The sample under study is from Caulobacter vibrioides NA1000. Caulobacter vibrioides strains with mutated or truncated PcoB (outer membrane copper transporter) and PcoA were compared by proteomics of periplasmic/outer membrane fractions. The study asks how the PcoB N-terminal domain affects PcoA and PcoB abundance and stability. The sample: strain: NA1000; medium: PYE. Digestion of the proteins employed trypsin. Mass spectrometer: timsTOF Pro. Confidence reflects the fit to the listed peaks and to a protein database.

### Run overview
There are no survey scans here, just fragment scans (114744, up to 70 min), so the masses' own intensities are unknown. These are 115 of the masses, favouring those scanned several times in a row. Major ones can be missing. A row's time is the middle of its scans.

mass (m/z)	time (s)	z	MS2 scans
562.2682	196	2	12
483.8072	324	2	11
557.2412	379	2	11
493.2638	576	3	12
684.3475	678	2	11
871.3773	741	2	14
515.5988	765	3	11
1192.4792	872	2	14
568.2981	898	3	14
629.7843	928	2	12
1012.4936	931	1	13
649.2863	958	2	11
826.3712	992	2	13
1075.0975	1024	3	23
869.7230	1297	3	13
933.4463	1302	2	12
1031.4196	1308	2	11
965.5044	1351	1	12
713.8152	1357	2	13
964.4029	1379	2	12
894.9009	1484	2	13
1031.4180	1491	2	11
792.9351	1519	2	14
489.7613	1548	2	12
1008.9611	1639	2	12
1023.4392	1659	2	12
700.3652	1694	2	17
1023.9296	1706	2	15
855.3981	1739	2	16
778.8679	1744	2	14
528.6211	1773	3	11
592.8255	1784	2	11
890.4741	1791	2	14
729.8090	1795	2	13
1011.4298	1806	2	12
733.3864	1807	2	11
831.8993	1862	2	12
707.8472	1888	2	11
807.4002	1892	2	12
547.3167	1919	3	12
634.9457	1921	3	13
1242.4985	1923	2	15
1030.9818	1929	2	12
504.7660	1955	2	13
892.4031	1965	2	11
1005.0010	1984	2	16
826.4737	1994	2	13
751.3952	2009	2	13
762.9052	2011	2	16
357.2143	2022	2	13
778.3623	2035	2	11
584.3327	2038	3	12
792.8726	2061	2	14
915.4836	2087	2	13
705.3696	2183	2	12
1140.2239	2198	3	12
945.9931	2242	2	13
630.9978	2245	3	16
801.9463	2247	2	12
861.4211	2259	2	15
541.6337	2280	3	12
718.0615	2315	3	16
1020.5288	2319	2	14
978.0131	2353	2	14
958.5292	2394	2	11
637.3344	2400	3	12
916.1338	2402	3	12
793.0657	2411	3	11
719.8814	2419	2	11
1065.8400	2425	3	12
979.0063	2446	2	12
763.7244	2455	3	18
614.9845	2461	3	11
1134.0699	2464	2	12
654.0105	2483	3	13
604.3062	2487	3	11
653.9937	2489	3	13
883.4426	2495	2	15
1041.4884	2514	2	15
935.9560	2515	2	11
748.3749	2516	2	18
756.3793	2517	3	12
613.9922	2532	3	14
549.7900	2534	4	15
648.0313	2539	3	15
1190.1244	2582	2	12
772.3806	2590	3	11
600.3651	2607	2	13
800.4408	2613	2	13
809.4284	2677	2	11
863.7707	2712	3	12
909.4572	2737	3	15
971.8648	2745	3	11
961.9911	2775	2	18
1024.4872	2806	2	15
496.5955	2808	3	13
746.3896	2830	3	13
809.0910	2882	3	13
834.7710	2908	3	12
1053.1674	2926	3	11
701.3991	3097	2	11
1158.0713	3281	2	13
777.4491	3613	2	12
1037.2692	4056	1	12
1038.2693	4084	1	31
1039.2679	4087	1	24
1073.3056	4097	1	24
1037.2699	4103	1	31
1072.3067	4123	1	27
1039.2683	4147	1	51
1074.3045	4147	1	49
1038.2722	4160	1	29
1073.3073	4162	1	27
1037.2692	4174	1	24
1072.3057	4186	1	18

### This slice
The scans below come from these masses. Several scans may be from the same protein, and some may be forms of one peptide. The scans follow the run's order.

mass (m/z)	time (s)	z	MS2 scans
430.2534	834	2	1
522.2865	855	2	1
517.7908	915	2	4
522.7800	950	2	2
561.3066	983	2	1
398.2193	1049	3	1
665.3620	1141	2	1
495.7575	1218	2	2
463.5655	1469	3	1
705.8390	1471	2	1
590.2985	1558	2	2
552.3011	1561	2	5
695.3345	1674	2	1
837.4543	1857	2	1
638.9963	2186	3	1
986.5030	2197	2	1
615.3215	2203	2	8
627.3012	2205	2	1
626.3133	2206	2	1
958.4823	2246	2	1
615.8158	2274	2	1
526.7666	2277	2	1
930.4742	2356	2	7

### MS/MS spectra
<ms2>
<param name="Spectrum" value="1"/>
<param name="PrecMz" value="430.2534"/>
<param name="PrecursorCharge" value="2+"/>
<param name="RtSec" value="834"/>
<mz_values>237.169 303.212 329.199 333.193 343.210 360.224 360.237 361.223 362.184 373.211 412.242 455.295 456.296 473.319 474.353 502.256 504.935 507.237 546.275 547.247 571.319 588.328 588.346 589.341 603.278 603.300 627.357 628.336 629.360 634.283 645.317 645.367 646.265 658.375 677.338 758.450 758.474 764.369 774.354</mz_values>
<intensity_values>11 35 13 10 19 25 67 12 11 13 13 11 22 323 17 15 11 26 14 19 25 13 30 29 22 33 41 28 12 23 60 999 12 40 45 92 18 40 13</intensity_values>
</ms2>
Call: TIGDLGKR
Certainty: 0.99
Protein: Dihydrolipoyllysine-residue succinyltransferase component of 2-oxoglutarate dehydrogenase complex (sucB, A0A0H3C529)
Fragment annotation: y6 = 645.367, y4 = 473.319, y7 = 758.450, y3 = 360.237, y6-H2O = 627.357, y2 = 303.212, y5 = 588.346, y6-NH3 = 628.336, y5-NH3 = 571.319, y4-NH3 = 456.296, y3-NH3 = 343.210

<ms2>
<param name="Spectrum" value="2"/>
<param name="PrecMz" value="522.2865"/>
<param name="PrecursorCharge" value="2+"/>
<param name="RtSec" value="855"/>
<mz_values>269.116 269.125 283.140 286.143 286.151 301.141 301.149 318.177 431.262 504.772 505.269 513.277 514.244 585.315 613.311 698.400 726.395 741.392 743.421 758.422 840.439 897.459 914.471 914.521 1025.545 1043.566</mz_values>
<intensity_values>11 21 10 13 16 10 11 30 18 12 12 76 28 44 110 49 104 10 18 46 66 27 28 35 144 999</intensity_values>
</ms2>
Call: ERPMVINGK
Certainty: 0.99
Protein: Dihydrolipoyllysine-residue succinyltransferase component of 2-oxoglutarate dehydrogenase complex (sucB, A0A0H3C529)
Fragment annotation: precursor = 1043.566, b5 = 613.311, b6 = 726.395, precursor-H2O^2+ = 513.277, b7 = 840.439, a6 = 698.400, y7 = 758.422, a5 = 585.315, y8 = 914.521, y3 = 318.177, b4 = 514.244, b8 = 897.459, b2-NH3 = 269.125, y4 = 431.262, b2 = 286.151, y3-NH3 = 301.149, y7-NH3 = 741.392

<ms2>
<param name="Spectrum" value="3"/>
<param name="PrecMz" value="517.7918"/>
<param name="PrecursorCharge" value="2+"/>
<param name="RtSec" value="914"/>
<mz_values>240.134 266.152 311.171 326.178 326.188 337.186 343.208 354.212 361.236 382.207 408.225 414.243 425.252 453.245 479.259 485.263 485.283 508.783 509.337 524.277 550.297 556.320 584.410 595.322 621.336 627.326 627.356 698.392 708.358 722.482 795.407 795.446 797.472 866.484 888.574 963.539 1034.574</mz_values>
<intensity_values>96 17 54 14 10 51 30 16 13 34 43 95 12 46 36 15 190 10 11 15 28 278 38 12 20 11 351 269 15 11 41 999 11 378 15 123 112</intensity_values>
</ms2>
Call: APAPAAAAAAPR
Certainty: 0.99
Protein: Dihydrolipoyllysine-residue succinyltransferase component of 2-oxoglutarate dehydrogenase complex (sucB, A0A0H3C529)
Fragment annotation: y9 = 795.446, y10 = 866.484, y7 = 627.356, y6 = 556.320, y8 = 698.392, y5 = 485.283, y11 = 963.539, precursor = 1034.574, b3 = 240.134, y4 = 414.243, int APAA = 311.171, b4 = 337.186, int PAAAAA = 453.245, b5 = 408.225, b6 = 479.259, int PAAAA = 382.207, y3 = 343.208, b7 = 550.297, b8 = 621.336, int PAP = 266.152, y3-NH3 = 326.178, precursor-H2O^2+ = 508.783

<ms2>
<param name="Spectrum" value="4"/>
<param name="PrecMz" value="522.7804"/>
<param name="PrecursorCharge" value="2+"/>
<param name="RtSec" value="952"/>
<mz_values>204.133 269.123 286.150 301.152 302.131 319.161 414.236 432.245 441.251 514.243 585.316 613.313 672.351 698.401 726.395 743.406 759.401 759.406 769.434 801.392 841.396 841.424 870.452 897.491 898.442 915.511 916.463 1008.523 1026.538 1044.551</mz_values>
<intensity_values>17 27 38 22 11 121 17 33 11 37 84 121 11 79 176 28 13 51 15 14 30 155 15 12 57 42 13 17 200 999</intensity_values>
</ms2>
Compared with scan 2, this peptide measures about 0.99 Da heavier. The peaks in common include scan 2's b2, b4, b5 and b6. Shifted by that mass: that scan's b7 to 841.424, b8 to 898.442, y3 to 319.161, y4 to 432.245, y7 to 759.406.
Call: ERPMVIN(deam)GK
Certainty: 0.99
Protein: Dihydrolipoyllysine-residue succinyltransferase component of 2-oxoglutarate dehydrogenase complex (sucB, A0A0H3C529)
Fragment annotation: precursor = 1044.551, b6 = 726.395, b7 = 841.424, y3 = 319.161, b5 = 613.313, a5 = 585.316, a6 = 698.401, b8 = 898.442, y7 = 759.406, y8 = 915.511, b2 = 286.150, b4 = 514.243, y4 = 432.245, b2-NH3 = 269.123, y3-H2O = 301.152, y2 = 204.133, y4-H2O = 414.236, a8 = 870.452, y3-NH3 = 302.131, int PMVI = 441.251

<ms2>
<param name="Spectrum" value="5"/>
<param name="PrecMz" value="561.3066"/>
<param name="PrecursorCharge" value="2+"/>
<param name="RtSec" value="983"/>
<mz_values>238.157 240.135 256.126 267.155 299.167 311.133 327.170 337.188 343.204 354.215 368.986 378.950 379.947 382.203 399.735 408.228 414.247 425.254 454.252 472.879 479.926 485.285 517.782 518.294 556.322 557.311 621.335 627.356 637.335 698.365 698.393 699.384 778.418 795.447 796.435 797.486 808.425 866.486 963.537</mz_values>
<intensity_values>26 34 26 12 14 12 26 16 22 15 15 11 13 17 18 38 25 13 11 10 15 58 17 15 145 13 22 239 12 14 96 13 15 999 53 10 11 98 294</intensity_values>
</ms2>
Relative to scan 3, the neutral mass is about 87.03 Da heavier. Recurring here: that scan's y4, y5, y6, y7, y8, y9, y10 and y11. Moved by the same mass: that scan's b3 to 327.170 (b4 here), b7 to 637.335 (b8 here).
Call: SAPAPAAAAAAPR
Certainty: 0.99
Protein: Dihydrolipoyllysine-residue succinyltransferase component of 2-oxoglutarate dehydrogenase complex (sucB, A0A0H3C529)
Fragment annotation: y9 = 795.447, y11 = 963.537, y7 = 627.356, y6 = 556.322, y10 = 866.486, y8 = 698.393, y5 = 485.285, int APA = 240.135, b3 = 256.126, b4 = 327.170, y4 = 414.247, y3 = 343.204, y12^2+ = 517.782, int APAP = 337.188, y9-NH3 = 778.418, b8 = 637.335

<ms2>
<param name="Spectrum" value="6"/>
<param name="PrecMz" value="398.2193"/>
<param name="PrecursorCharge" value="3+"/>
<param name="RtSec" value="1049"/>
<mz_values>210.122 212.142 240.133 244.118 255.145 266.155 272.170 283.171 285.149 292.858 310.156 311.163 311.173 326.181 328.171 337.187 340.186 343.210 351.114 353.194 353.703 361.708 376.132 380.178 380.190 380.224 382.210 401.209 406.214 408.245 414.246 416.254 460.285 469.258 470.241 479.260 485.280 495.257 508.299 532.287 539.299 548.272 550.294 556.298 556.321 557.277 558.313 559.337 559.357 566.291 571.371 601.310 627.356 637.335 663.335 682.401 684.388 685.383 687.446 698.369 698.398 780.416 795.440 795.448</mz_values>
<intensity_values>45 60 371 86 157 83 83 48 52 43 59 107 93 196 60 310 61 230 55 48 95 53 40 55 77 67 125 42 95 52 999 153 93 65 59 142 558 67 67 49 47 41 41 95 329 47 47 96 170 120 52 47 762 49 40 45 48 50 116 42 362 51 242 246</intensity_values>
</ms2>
Compared with scan 5, this peptide measures about 71.04 Da heavier. Recurring here: that scan's y3, y4, y5, y6, y7, y8 and y9.
Call: ASAPAPAAAAAAPR
Certainty: 0.99
Protein: Dihydrolipoyllysine-residue succinyltransferase component of 2-oxoglutarate dehydrogenase complex (sucB, A0A0H3C529)
Fragment annotation: y4 = 414.246, y7 = 627.356, y5 = 485.280, int APA = 240.133, y8 = 698.398, y6 = 556.321, int APAP = 337.187, y9 = 795.448, y3 = 343.210, y3-NH3 = 326.181, y2-NH3 = 255.145, int PAPAAA = 479.260, int PAAAA = 382.210, b7 = 566.291, int APAA = 311.173, y2 = 272.170, b5-H2O = 380.190, b6 = 495.257, b8 = 637.335, y6-NH3 = 539.299

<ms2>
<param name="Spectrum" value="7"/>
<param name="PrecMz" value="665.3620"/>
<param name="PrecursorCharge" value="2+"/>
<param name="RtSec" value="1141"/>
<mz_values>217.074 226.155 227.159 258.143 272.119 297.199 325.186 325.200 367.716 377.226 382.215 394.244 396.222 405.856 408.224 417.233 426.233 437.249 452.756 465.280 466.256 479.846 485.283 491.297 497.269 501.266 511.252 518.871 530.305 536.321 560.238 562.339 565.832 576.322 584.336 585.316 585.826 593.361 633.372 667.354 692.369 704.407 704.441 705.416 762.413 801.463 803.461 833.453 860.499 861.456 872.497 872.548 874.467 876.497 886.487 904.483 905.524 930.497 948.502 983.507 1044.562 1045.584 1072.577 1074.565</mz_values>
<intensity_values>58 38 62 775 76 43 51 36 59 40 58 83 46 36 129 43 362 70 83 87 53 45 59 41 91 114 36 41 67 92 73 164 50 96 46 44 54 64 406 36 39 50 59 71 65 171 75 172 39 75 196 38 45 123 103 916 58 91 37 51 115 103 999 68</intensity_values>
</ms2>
Call: AEAPKPAPAAPAPAA
Certainty: 0.99
Protein: Dihydrolipoyllysine-residue succinyltransferase component of 2-oxoglutarate dehydrogenase complex (sucB, A0A0H3C529)
Fragment annotation: b12 = 1072.577, b10 = 904.483, y3 = 258.143, y5 = 426.233, b9 = 833.453, b9-H2O^2+ = 408.224, b11^2+ = 501.266, b10-H2O = 886.487, b6-H2O = 576.322, b5 = 497.269, int APKP = 394.244, b3 = 272.119, b8 = 762.413, b13^2+ = 585.316, b9^2+ = 417.233, int PKPAP = 491.297, int PK = 226.155

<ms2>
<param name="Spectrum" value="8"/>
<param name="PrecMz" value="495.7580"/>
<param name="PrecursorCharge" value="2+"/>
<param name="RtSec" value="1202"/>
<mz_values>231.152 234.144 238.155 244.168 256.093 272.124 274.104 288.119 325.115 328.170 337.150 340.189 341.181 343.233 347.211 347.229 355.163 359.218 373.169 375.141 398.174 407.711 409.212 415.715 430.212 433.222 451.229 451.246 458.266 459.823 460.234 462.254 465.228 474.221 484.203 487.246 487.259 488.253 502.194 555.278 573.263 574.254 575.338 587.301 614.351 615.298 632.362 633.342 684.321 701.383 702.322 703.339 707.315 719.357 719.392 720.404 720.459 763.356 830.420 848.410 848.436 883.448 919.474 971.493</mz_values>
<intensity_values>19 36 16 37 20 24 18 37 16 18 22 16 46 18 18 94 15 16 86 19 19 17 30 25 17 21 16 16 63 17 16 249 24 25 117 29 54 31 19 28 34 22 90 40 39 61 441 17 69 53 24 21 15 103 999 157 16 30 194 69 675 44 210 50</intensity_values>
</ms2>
Call: AAESGLDLSK
Certainty: 0.99
Protein: Dihydrolipoyllysine-residue succinyltransferase component of 2-oxoglutarate dehydrogenase complex (sucB, A0A0H3C529)
Fragment annotation: y7 = 719.392, y8 = 848.436, y6 = 632.362, y4 = 462.254, y9 = 919.474, y8-H2O = 830.420, y3 = 347.229, y5 = 575.338, int SGLD = 373.169, y7-H2O = 701.383, y6-H2O = 614.351, int AES = 288.119, y2 = 234.144, precursor-NH3^2+ = 487.246, y8-H2O^2+ = 415.715, b3 = 272.124, int ESG-H2O = 256.093, int ESG = 274.104, y9^2+ = 460.234, y9-H2O^2+ = 451.229

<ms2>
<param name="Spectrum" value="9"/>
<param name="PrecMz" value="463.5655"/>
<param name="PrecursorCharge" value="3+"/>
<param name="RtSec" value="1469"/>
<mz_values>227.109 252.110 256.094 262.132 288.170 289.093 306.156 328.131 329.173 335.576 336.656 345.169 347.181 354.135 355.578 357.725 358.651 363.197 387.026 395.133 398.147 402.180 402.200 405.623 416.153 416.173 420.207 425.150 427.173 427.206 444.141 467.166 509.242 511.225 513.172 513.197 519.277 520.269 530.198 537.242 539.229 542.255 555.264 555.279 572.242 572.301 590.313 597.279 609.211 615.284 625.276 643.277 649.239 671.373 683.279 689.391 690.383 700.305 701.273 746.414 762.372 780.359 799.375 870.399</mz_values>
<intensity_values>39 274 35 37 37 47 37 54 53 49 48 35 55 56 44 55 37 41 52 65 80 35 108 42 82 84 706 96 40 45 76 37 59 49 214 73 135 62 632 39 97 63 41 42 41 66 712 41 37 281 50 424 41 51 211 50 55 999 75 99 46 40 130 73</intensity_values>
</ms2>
Call: NHYDIGVAVGTDK
Certainty: 0.99
Protein: Dihydrolipoyllysine-residue succinyltransferase component of 2-oxoglutarate dehydrogenase complex (sucB, A0A0H3C529)
Fragment annotation: b6 = 700.305, y6 = 590.313, y4 = 420.207, b4 = 530.198, b5 = 643.277, a5 = 615.284, b2 = 252.110, b4-NH3 = 513.172, b6-NH3 = 683.279, y5 = 519.277, b7 = 799.375, y4-H2O = 402.200, y8 = 746.414, int HYD = 416.153, b3-NH3 = 398.147, b8 = 870.399, y6-H2O = 572.301, y7-H2O = 671.373, b5-H2O = 625.276, y7 = 689.391, b11-H2O^2+ = 555.279

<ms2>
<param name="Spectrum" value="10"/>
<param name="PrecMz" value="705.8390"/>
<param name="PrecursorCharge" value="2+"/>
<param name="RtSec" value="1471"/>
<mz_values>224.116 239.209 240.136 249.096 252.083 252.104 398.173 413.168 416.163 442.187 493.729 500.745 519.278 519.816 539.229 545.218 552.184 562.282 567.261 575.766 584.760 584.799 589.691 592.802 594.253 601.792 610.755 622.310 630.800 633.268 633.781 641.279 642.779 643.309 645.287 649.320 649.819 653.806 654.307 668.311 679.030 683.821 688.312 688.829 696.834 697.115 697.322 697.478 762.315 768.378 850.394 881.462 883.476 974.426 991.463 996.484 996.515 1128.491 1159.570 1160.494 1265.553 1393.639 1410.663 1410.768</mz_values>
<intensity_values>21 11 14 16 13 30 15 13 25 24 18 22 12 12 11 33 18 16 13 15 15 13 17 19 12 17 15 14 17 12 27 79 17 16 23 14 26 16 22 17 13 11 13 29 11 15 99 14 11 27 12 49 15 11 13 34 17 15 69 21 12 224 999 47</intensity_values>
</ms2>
Call: NHYDIGVAVGTDK with a sodium ion in place of a proton (+21.982 Da) (unlocalised)
Certainty: 0.40
Protein: Dihydrolipoyllysine-residue succinyltransferase component of 2-oxoglutarate dehydrogenase complex (sucB, A0A0H3C529), if the peptide is right
Fragment annotation: precursor-NH3^2+ = 697.322, y9 = 881.462, y10 = 996.484, b2 = 252.104, y8 = 768.378, y4 = 442.187, a2 = 224.116

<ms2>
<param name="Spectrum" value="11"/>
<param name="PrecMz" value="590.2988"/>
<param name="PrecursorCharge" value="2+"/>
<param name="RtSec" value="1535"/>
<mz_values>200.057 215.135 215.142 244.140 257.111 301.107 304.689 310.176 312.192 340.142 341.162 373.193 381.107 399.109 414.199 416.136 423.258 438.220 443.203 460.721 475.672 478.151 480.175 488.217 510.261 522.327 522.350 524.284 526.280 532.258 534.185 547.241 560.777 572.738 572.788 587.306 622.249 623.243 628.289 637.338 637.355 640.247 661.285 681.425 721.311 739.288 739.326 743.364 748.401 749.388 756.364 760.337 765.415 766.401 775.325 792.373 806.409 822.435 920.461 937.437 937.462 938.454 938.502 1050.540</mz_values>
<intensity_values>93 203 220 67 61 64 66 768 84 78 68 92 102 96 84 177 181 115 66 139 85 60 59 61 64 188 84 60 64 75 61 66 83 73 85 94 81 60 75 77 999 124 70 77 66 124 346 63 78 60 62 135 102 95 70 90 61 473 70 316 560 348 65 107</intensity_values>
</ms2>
Call: EIDGQDVIYK
Certainty: 0.99
Protein: Dihydrolipoyllysine-residue succinyltransferase component of 2-oxoglutarate dehydrogenase complex (sucB, A0A0H3C529)
Fragment annotation: y5 = 637.355, y2 = 310.176, y8 = 937.462, y7 = 822.435, b7-H2O = 739.326, a2 = 215.142, y4 = 522.327, y3 = 423.258, y8-NH3^2+ = 460.721, y9 = 1050.540, y6 = 765.415, int IDGQ = 414.199

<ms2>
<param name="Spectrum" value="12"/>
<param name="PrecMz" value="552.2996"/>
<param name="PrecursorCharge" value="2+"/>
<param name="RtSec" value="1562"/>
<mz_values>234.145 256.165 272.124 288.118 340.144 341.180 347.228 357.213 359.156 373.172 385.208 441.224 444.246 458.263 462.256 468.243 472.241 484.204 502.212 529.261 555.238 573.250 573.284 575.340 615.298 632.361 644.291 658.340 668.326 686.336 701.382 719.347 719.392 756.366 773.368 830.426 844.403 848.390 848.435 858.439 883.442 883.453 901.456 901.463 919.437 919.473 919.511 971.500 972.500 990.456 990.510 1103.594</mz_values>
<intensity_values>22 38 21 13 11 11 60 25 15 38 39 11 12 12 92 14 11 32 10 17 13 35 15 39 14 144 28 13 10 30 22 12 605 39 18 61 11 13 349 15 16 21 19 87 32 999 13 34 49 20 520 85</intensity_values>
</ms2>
Compared with scan 8, the neutral mass is about 113.08 Da heavier. The peaks in common include that scan's y2, y3, y4, y5, y6, y7, y8 and y9. Shifted by that mass: that scan's b3 to 385.208 (b4 here).
Call: IAAESGLDLSK
Certainty: 0.99
Protein: Dihydrolipoyllysine-residue succinyltransferase component of 2-oxoglutarate dehydrogenase complex (sucB, A0A0H3C529)
Fragment annotation: y9 = 919.473, y7 = 719.392, y10 = 990.510, y8 = 848.435, y6 = 632.361, y4 = 462.256, y9-H2O = 901.463, precursor = 1103.594, y8-H2O = 830.426, y3 = 347.228, y10-H2O = 972.500, y5 = 575.340, b4 = 385.208, b3 = 256.165, int SGLD = 373.172, a4 = 357.213, y2 = 234.145, y7-H2O = 701.382, int AAE = 272.124, b6 = 529.261, int AAES = 359.156, int AES = 288.118, y4-H2O = 444.246, b5 = 472.241

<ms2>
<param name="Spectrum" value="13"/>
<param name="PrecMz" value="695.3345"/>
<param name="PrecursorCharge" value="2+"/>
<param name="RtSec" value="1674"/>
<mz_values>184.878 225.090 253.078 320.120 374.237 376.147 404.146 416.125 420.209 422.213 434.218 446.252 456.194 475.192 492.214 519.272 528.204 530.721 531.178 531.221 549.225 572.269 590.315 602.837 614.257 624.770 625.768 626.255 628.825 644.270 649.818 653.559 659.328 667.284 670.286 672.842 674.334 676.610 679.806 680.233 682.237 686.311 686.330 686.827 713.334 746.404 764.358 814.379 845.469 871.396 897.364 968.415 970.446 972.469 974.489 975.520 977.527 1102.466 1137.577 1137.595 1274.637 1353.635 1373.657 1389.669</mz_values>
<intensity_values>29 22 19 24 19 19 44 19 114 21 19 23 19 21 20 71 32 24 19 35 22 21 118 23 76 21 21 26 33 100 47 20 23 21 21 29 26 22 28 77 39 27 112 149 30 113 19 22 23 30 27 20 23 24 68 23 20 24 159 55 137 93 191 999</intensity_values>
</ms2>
Relative to scan 9, the neutral mass is about 0.98 Da heavier. Recurring here: that scan's y4, y5, y6 and y8. Moved by the same mass: scan 9's b4 to 531.178, b5 to 644.270, b8 to 871.396.
Call: N(deam)HYDIGVAVGTDK
Certainty: 0.99
Protein: Dihydrolipoyllysine-residue succinyltransferase component of 2-oxoglutarate dehydrogenase complex (sucB, A0A0H3C529)
Fragment annotation: precursor = 1389.669, y11 = 1137.577, precursor-NH3^2+ = 686.827, y12 = 1274.637, y6 = 590.315, y4 = 420.209, y8 = 746.404, precursor-H2O^2+ = 686.330, b5 = 644.270, y5 = 519.272, y12-H2O^2+ = 628.825, b8 = 871.396, b5-H2O = 626.255, b4 = 531.178

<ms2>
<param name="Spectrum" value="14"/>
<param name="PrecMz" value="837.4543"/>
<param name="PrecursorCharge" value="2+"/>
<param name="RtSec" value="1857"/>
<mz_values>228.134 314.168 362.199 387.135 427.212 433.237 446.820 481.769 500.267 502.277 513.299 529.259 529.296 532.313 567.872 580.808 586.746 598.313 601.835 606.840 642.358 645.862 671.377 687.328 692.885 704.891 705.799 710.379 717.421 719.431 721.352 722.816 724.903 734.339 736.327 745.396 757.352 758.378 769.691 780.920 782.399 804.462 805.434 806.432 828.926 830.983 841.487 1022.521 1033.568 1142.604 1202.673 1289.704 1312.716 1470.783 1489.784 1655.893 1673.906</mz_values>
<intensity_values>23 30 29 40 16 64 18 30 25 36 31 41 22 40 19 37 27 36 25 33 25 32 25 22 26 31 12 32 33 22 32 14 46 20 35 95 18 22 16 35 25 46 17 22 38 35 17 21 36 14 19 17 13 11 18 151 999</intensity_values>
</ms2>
Relative to scan 12, the neutral mass is about 570.31 Da heavier. Shared peaks include scan 12's b6. Moved by the same mass: that scan's y2 to 804.462 (y8 here), y6 to 1202.673 (y12 here), y7 to 1289.704 (y13 here), y9 to 1489.784 (y15 here).
Call: IAAESGLDLSK(cam)VAGTGK
Certainty: 0.90
Protein: Dihydrolipoyllysine-residue succinyltransferase component of 2-oxoglutarate dehydrogenase complex (sucB, A0A0H3C529)
Fragment annotation: precursor = 1673.906, y15^2+ = 745.396, y5 = 433.237, y8 = 804.462, b6 = 529.259, y6 = 532.313, y16^2+ = 780.920, y7 = 717.421, y4 = 362.199, y12^2+ = 601.835, b7 = 642.358, y12 = 1202.673, y15 = 1489.784, y13 = 1289.704, b11 = 1142.604, b13 = 1312.716, b15 = 1470.783

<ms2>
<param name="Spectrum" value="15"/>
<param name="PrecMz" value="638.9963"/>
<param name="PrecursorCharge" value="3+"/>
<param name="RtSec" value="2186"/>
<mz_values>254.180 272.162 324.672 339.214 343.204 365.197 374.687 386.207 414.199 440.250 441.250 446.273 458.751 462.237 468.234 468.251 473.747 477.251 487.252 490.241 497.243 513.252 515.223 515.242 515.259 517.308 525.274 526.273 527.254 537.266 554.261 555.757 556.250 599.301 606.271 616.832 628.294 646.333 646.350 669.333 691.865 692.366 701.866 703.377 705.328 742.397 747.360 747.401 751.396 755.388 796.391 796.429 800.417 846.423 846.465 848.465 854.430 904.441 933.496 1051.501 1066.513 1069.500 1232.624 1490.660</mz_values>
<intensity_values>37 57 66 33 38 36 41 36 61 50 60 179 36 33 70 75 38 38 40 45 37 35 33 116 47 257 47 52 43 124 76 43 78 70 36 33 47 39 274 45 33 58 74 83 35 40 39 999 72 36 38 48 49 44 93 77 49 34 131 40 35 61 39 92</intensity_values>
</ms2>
Call: ADINTPALGESVTEATVAR
Certainty: 0.99
Protein: Dihydrolipoyllysine-residue succinyltransferase component of 2-oxoglutarate dehydrogenase complex (sucB, A0A0H3C529)
Fragment annotation: y7 = 747.401, y6 = 646.350, y5 = 517.308, y4 = 446.273, y9 = 933.496, b5 = 515.242, y8 = 846.465, y15^2+ = 751.396, b4 = 414.199, b11 = 1069.500, y14-NH3^2+ = 692.366, a3 = 272.162, b8 = 796.429, a5 = 487.252, y15-H2O^2+ = 742.397, b11-H2O = 1051.501, y12 = 1232.624, b5-H2O = 497.243, y7-H2O^2+ = 365.197, y14-H2O^2+ = 691.865, y12^2+ = 616.832

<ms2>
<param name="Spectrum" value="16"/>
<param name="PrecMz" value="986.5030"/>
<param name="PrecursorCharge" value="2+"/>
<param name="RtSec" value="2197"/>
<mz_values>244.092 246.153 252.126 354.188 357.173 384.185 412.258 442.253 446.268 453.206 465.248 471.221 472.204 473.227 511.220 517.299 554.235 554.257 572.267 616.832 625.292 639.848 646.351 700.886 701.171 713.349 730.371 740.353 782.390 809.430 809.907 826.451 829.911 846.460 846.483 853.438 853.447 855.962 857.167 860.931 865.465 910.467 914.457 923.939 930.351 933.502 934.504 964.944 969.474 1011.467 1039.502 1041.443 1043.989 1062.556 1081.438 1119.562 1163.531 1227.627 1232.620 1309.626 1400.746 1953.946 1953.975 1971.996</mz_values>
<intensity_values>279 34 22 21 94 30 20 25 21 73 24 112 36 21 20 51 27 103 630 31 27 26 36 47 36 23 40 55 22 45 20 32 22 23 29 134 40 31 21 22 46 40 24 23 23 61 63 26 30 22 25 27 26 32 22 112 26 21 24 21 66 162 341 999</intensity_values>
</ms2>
Against scan 15, this peptide measures about 57.02 Da heavier. Shared peaks include scan 15's y4, y5, y6, y8, y9 and y12^2+. Moved by the same mass: that scan's b4 to 471.221, b5 to 572.267, b8 to 853.438.
Call: (cam)-ADINTPALGESVTEATVAR
Certainty: 0.75
Protein: Dihydrolipoyllysine-residue succinyltransferase component of 2-oxoglutarate dehydrogenase complex (sucB, A0A0H3C529), if the peptide is right
Fragment annotation: precursor = 1971.996, b5 = 572.267, b2 = 244.092, b8 = 853.438, y11 = 1119.562, b4 = 471.221, b5-H2O = 554.257, b3 = 357.173, b4-H2O = 453.206, y14 = 1400.746, y9 isotope = 934.504, y9 = 933.502, b7 = 740.353, y5 = 517.299, y14^2+ = 700.886, b9 = 910.467, y7-NH3 = 730.371, y6 = 646.351, y2 = 246.153, y10 = 1062.556, y12^2+ = 616.832, y17-H2O^2+ = 855.962, int NTPA = 384.185, b10 = 1039.502, y8 = 846.460, y4 = 446.268, b13-NH3 = 1309.626

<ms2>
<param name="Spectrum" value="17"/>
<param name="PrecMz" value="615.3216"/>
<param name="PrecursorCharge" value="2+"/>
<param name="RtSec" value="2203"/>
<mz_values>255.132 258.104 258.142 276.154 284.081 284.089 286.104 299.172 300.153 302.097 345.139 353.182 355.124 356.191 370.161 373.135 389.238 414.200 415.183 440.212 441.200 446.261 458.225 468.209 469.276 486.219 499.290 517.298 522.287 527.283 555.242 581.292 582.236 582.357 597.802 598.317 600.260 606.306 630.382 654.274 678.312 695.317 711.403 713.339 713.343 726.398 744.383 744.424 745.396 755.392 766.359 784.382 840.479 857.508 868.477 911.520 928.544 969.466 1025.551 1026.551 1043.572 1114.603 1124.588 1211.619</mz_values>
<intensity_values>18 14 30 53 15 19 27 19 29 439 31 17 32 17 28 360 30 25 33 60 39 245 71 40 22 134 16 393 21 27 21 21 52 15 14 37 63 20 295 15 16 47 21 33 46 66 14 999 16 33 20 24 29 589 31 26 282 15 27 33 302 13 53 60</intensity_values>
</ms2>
Call: DADALNLAGIEK
Certainty: 0.99
Protein: Dihydrolipoyllysine-residue succinyltransferase component of 2-oxoglutarate dehydrogenase complex (sucB, A0A0H3C529)
Fragment annotation: y7 = 744.424, y8 = 857.508, b3 = 302.097, y5 = 517.298, b4 = 373.135, y10 = 1043.572, y6 = 630.382, y9 = 928.544, y4 = 446.261, b5 = 486.219, a5 = 458.225, b6 = 600.260, y2 = 276.154, b7 = 713.343, b5-H2O = 468.209, y10-NH3 = 1026.551, b4-H2O = 355.124, a4 = 345.139, y2-H2O = 258.142, y3 = 389.238, int DAL = 300.153, y8-NH3 = 840.479, y10-H2O = 1025.551, y9-NH3 = 911.520, int DALN = 414.200, b8 = 784.382, y10^2+ = 522.287, b3-H2O = 284.089, int ALN = 299.172, int NLAG = 356.191, y5-H2O = 499.290, y11 = 1114.603

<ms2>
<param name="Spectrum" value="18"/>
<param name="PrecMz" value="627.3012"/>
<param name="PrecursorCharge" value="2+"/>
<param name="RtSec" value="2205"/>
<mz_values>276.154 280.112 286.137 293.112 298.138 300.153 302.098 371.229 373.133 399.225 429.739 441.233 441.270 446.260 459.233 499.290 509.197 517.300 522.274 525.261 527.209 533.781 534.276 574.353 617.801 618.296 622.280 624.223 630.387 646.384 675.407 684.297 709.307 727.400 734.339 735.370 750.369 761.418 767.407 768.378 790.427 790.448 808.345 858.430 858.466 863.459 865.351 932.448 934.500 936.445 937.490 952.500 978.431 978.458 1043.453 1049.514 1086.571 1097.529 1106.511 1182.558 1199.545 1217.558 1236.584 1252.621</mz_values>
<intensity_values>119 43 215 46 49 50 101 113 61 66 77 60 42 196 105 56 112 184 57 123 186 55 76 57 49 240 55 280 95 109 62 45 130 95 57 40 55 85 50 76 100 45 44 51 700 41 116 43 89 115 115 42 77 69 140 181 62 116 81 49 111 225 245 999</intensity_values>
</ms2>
Call: unassigned

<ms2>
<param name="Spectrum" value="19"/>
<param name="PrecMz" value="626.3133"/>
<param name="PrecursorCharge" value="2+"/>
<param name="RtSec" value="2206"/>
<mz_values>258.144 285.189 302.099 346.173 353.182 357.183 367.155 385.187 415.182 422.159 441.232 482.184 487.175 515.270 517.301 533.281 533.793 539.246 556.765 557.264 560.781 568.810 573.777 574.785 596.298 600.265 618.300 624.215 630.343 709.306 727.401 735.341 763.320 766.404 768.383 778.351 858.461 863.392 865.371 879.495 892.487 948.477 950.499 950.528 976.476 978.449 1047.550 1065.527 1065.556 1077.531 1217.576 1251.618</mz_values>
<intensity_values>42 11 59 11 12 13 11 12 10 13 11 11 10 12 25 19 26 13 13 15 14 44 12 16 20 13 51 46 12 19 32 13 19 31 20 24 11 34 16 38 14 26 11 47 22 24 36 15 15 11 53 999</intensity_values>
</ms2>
Call: unassigned

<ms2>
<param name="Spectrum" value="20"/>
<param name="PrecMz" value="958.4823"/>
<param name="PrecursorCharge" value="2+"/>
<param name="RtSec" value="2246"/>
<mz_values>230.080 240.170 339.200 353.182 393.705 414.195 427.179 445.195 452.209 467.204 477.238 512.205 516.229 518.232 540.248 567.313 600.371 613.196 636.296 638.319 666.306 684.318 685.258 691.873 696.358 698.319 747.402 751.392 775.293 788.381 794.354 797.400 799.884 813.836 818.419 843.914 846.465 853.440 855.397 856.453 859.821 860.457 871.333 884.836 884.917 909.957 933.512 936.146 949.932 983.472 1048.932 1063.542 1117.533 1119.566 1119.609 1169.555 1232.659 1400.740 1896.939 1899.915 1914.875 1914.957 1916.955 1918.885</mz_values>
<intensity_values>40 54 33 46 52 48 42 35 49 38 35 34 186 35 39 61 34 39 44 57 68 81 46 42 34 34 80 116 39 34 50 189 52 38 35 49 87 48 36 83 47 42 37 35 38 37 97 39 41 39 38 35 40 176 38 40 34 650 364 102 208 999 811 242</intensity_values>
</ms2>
Compared with scan 15, the neutral mass is about 0.98 Da heavier. Recurring here: scan 15's y7, y8, y9 and y15^2+. Shifted by that mass: scan 15's b5 to 516.229, b8 to 797.400.
Call: ADIN(deam)TPALGESVTEATVAR
Certainty: 0.80
Protein: Dihydrolipoyllysine-residue succinyltransferase component of 2-oxoglutarate dehydrogenase complex (sucB, A0A0H3C529), if the peptide is right
Fragment annotation: y14 = 1400.740, b8 = 797.400, b5 = 516.229, y11 = 1119.566, y15^2+ = 751.392, y9 = 933.512, y8 = 846.465, y17-H2O^2+ = 856.453, b7 = 684.318, y7 = 747.402, b7-H2O = 666.306, y14-H2O^2+ = 691.873, b12 = 1169.555, b10 = 983.472, int DIN(deam)T = 445.195, y12 = 1232.659, int PALG = 339.200

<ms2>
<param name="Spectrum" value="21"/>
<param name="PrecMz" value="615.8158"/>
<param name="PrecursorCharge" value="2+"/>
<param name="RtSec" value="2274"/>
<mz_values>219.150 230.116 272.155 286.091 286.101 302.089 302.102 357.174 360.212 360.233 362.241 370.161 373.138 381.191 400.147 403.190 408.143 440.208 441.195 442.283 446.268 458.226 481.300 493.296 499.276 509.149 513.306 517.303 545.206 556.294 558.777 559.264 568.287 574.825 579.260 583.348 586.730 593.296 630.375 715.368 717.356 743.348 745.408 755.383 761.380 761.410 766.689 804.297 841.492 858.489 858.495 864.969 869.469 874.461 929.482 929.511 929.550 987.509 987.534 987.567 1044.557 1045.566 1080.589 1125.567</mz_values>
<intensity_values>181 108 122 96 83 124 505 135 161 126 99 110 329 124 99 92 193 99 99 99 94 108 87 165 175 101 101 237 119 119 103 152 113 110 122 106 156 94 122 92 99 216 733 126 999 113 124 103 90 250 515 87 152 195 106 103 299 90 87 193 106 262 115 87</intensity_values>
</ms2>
Relative to scan 17, the neutral mass is about 0.99 Da heavier. The peaks in common include that scan's b3, b4, y4, y5 and y6. Shifted by that mass: that scan's y7 to 745.408, y8 to 858.495, y9 to 929.550, y10 to 1044.557.
Call: DADALN(deam)LAGIEK
Certainty: 0.99
Protein: Dihydrolipoyllysine-residue succinyltransferase component of 2-oxoglutarate dehydrogenase complex (sucB, A0A0H3C529)
Fragment annotation: y7 = 745.408, y8 = 858.495, b3 = 302.102, b4 = 373.138, y9 = 929.550, y5 = 517.303, y6 = 630.375, y10 = 1044.557, y4 = 446.268

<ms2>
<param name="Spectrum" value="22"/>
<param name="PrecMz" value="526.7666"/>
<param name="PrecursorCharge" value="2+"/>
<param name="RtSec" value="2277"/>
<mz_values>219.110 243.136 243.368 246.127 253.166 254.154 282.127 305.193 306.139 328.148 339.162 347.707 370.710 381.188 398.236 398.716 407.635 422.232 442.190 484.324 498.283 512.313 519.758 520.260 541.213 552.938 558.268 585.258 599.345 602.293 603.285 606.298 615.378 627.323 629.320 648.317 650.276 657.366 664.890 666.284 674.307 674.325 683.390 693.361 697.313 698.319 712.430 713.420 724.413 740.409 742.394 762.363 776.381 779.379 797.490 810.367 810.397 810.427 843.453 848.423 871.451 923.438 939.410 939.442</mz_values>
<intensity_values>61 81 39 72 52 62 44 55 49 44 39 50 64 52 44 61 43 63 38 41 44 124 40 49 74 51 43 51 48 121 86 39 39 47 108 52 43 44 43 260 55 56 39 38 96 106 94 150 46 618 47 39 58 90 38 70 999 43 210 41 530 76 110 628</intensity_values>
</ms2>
Call: IEIRPMMY
Certainty: 0.99
Protein: Dihydrolipoyllysine-residue succinyltransferase component of 2-oxoglutarate dehydrogenase complex (sucB, A0A0H3C529)
Fragment annotation: y6 = 810.397, y7 = 939.442, b6 = 740.409, b7 = 871.451, a7 = 843.453, b4 = 512.313, y5 = 697.313, b2 = 243.136, y4 = 541.213, b6^2+ = 370.710, b5^2+ = 305.193, int IRPM = 498.283, a4 = 484.324

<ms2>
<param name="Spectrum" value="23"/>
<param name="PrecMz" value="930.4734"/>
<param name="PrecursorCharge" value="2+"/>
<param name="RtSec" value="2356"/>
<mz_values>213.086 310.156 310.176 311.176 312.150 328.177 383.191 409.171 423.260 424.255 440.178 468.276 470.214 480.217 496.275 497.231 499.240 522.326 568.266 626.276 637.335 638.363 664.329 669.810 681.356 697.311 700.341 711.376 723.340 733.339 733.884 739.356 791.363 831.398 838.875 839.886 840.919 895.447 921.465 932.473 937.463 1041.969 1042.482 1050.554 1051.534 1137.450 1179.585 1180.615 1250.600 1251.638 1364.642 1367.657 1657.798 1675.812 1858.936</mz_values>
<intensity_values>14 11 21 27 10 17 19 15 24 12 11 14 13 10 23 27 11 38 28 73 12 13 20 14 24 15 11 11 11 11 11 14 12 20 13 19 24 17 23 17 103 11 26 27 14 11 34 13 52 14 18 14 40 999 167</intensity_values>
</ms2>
Against scan 11, the neutral mass is about 680.35 Da heavier. Shared peaks include that scan's y2, y3, y4, y8 and y9.
Call: AIPDVNAEIDGQDVIYK
Certainty: 0.99
Protein: Dihydrolipoyllysine-residue succinyltransferase component of 2-oxoglutarate dehydrogenase complex (sucB, A0A0H3C529)
Fragment annotation: y15 = 1675.812, y8 = 937.463, int PDVNAE = 626.276, y15-H2O = 1657.798, y4 = 522.326, y10 = 1179.585, int PDVNA = 497.231, y9 = 1050.554, b7 = 681.356, y3 = 423.260, b5 = 496.275, precursor-H2O^2+ = 921.465, y2 = 310.176, b7-NH3 = 664.329, int PD = 213.086

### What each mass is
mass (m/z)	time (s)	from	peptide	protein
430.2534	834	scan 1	TIGDLGKR	sucB
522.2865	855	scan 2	ERPMVINGK	sucB
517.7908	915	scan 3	APAPAAAAAAPR	sucB
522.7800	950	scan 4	ERPMVIN(deam)GK	sucB
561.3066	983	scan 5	SAPAPAAAAAAPR	sucB
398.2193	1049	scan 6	ASAPAPAAAAAAPR	sucB
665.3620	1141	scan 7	AEAPKPAPAAPAPAA	sucB
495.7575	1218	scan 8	AAESGLDLSK	sucB
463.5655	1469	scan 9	NHYDIGVAVGTDK	sucB
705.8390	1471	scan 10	NHYDIGVAVGTDK plus a sodium ion in place of a proton (+21.982 Da), site not determined (only a guess)	sucB, if the peptide is right
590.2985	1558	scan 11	EIDGQDVIYK	sucB
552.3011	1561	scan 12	IAAESGLDLSK	sucB
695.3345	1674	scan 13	N(deam)HYDIGVAVGTDK	sucB
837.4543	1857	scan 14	IAAESGLDLSK(cam)VAGTGK	sucB
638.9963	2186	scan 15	ADINTPALGESVTEATVAR	sucB
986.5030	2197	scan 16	(cam)-ADINTPALGESVTEATVAR (uncertain)	sucB, if the peptide is right
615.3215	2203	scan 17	DADALNLAGIEK	sucB
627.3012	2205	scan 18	unknown	-
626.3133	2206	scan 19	unknown	-
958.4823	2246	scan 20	ADIN(deam)TPALGESVTEATVAR (uncertain)	sucB, if the peptide is right
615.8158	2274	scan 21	DADALN(deam)LAGIEK	sucB
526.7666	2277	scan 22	IEIRPMMY	sucB
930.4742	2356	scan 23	AIPDVNAEIDGQDVIYK	sucB

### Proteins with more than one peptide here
- Scans 1, 2, 3, 4, 5, 6, 7, 8, 9, 11, 12, 13, 14, 15, 17, 21, 22 and 23: 15 peptides of Dihydrolipoyllysine-residue succinyltransferase component of 2-oxoglutarate dehydrogenase complex (sucB, A0A0H3C529). These scans cover residues 2-20, 93-107, 121-137, 154-167, 245-274, 283-302 and 350-366 of its 402 residues. Scans 10, 16 and 20 may belong here too.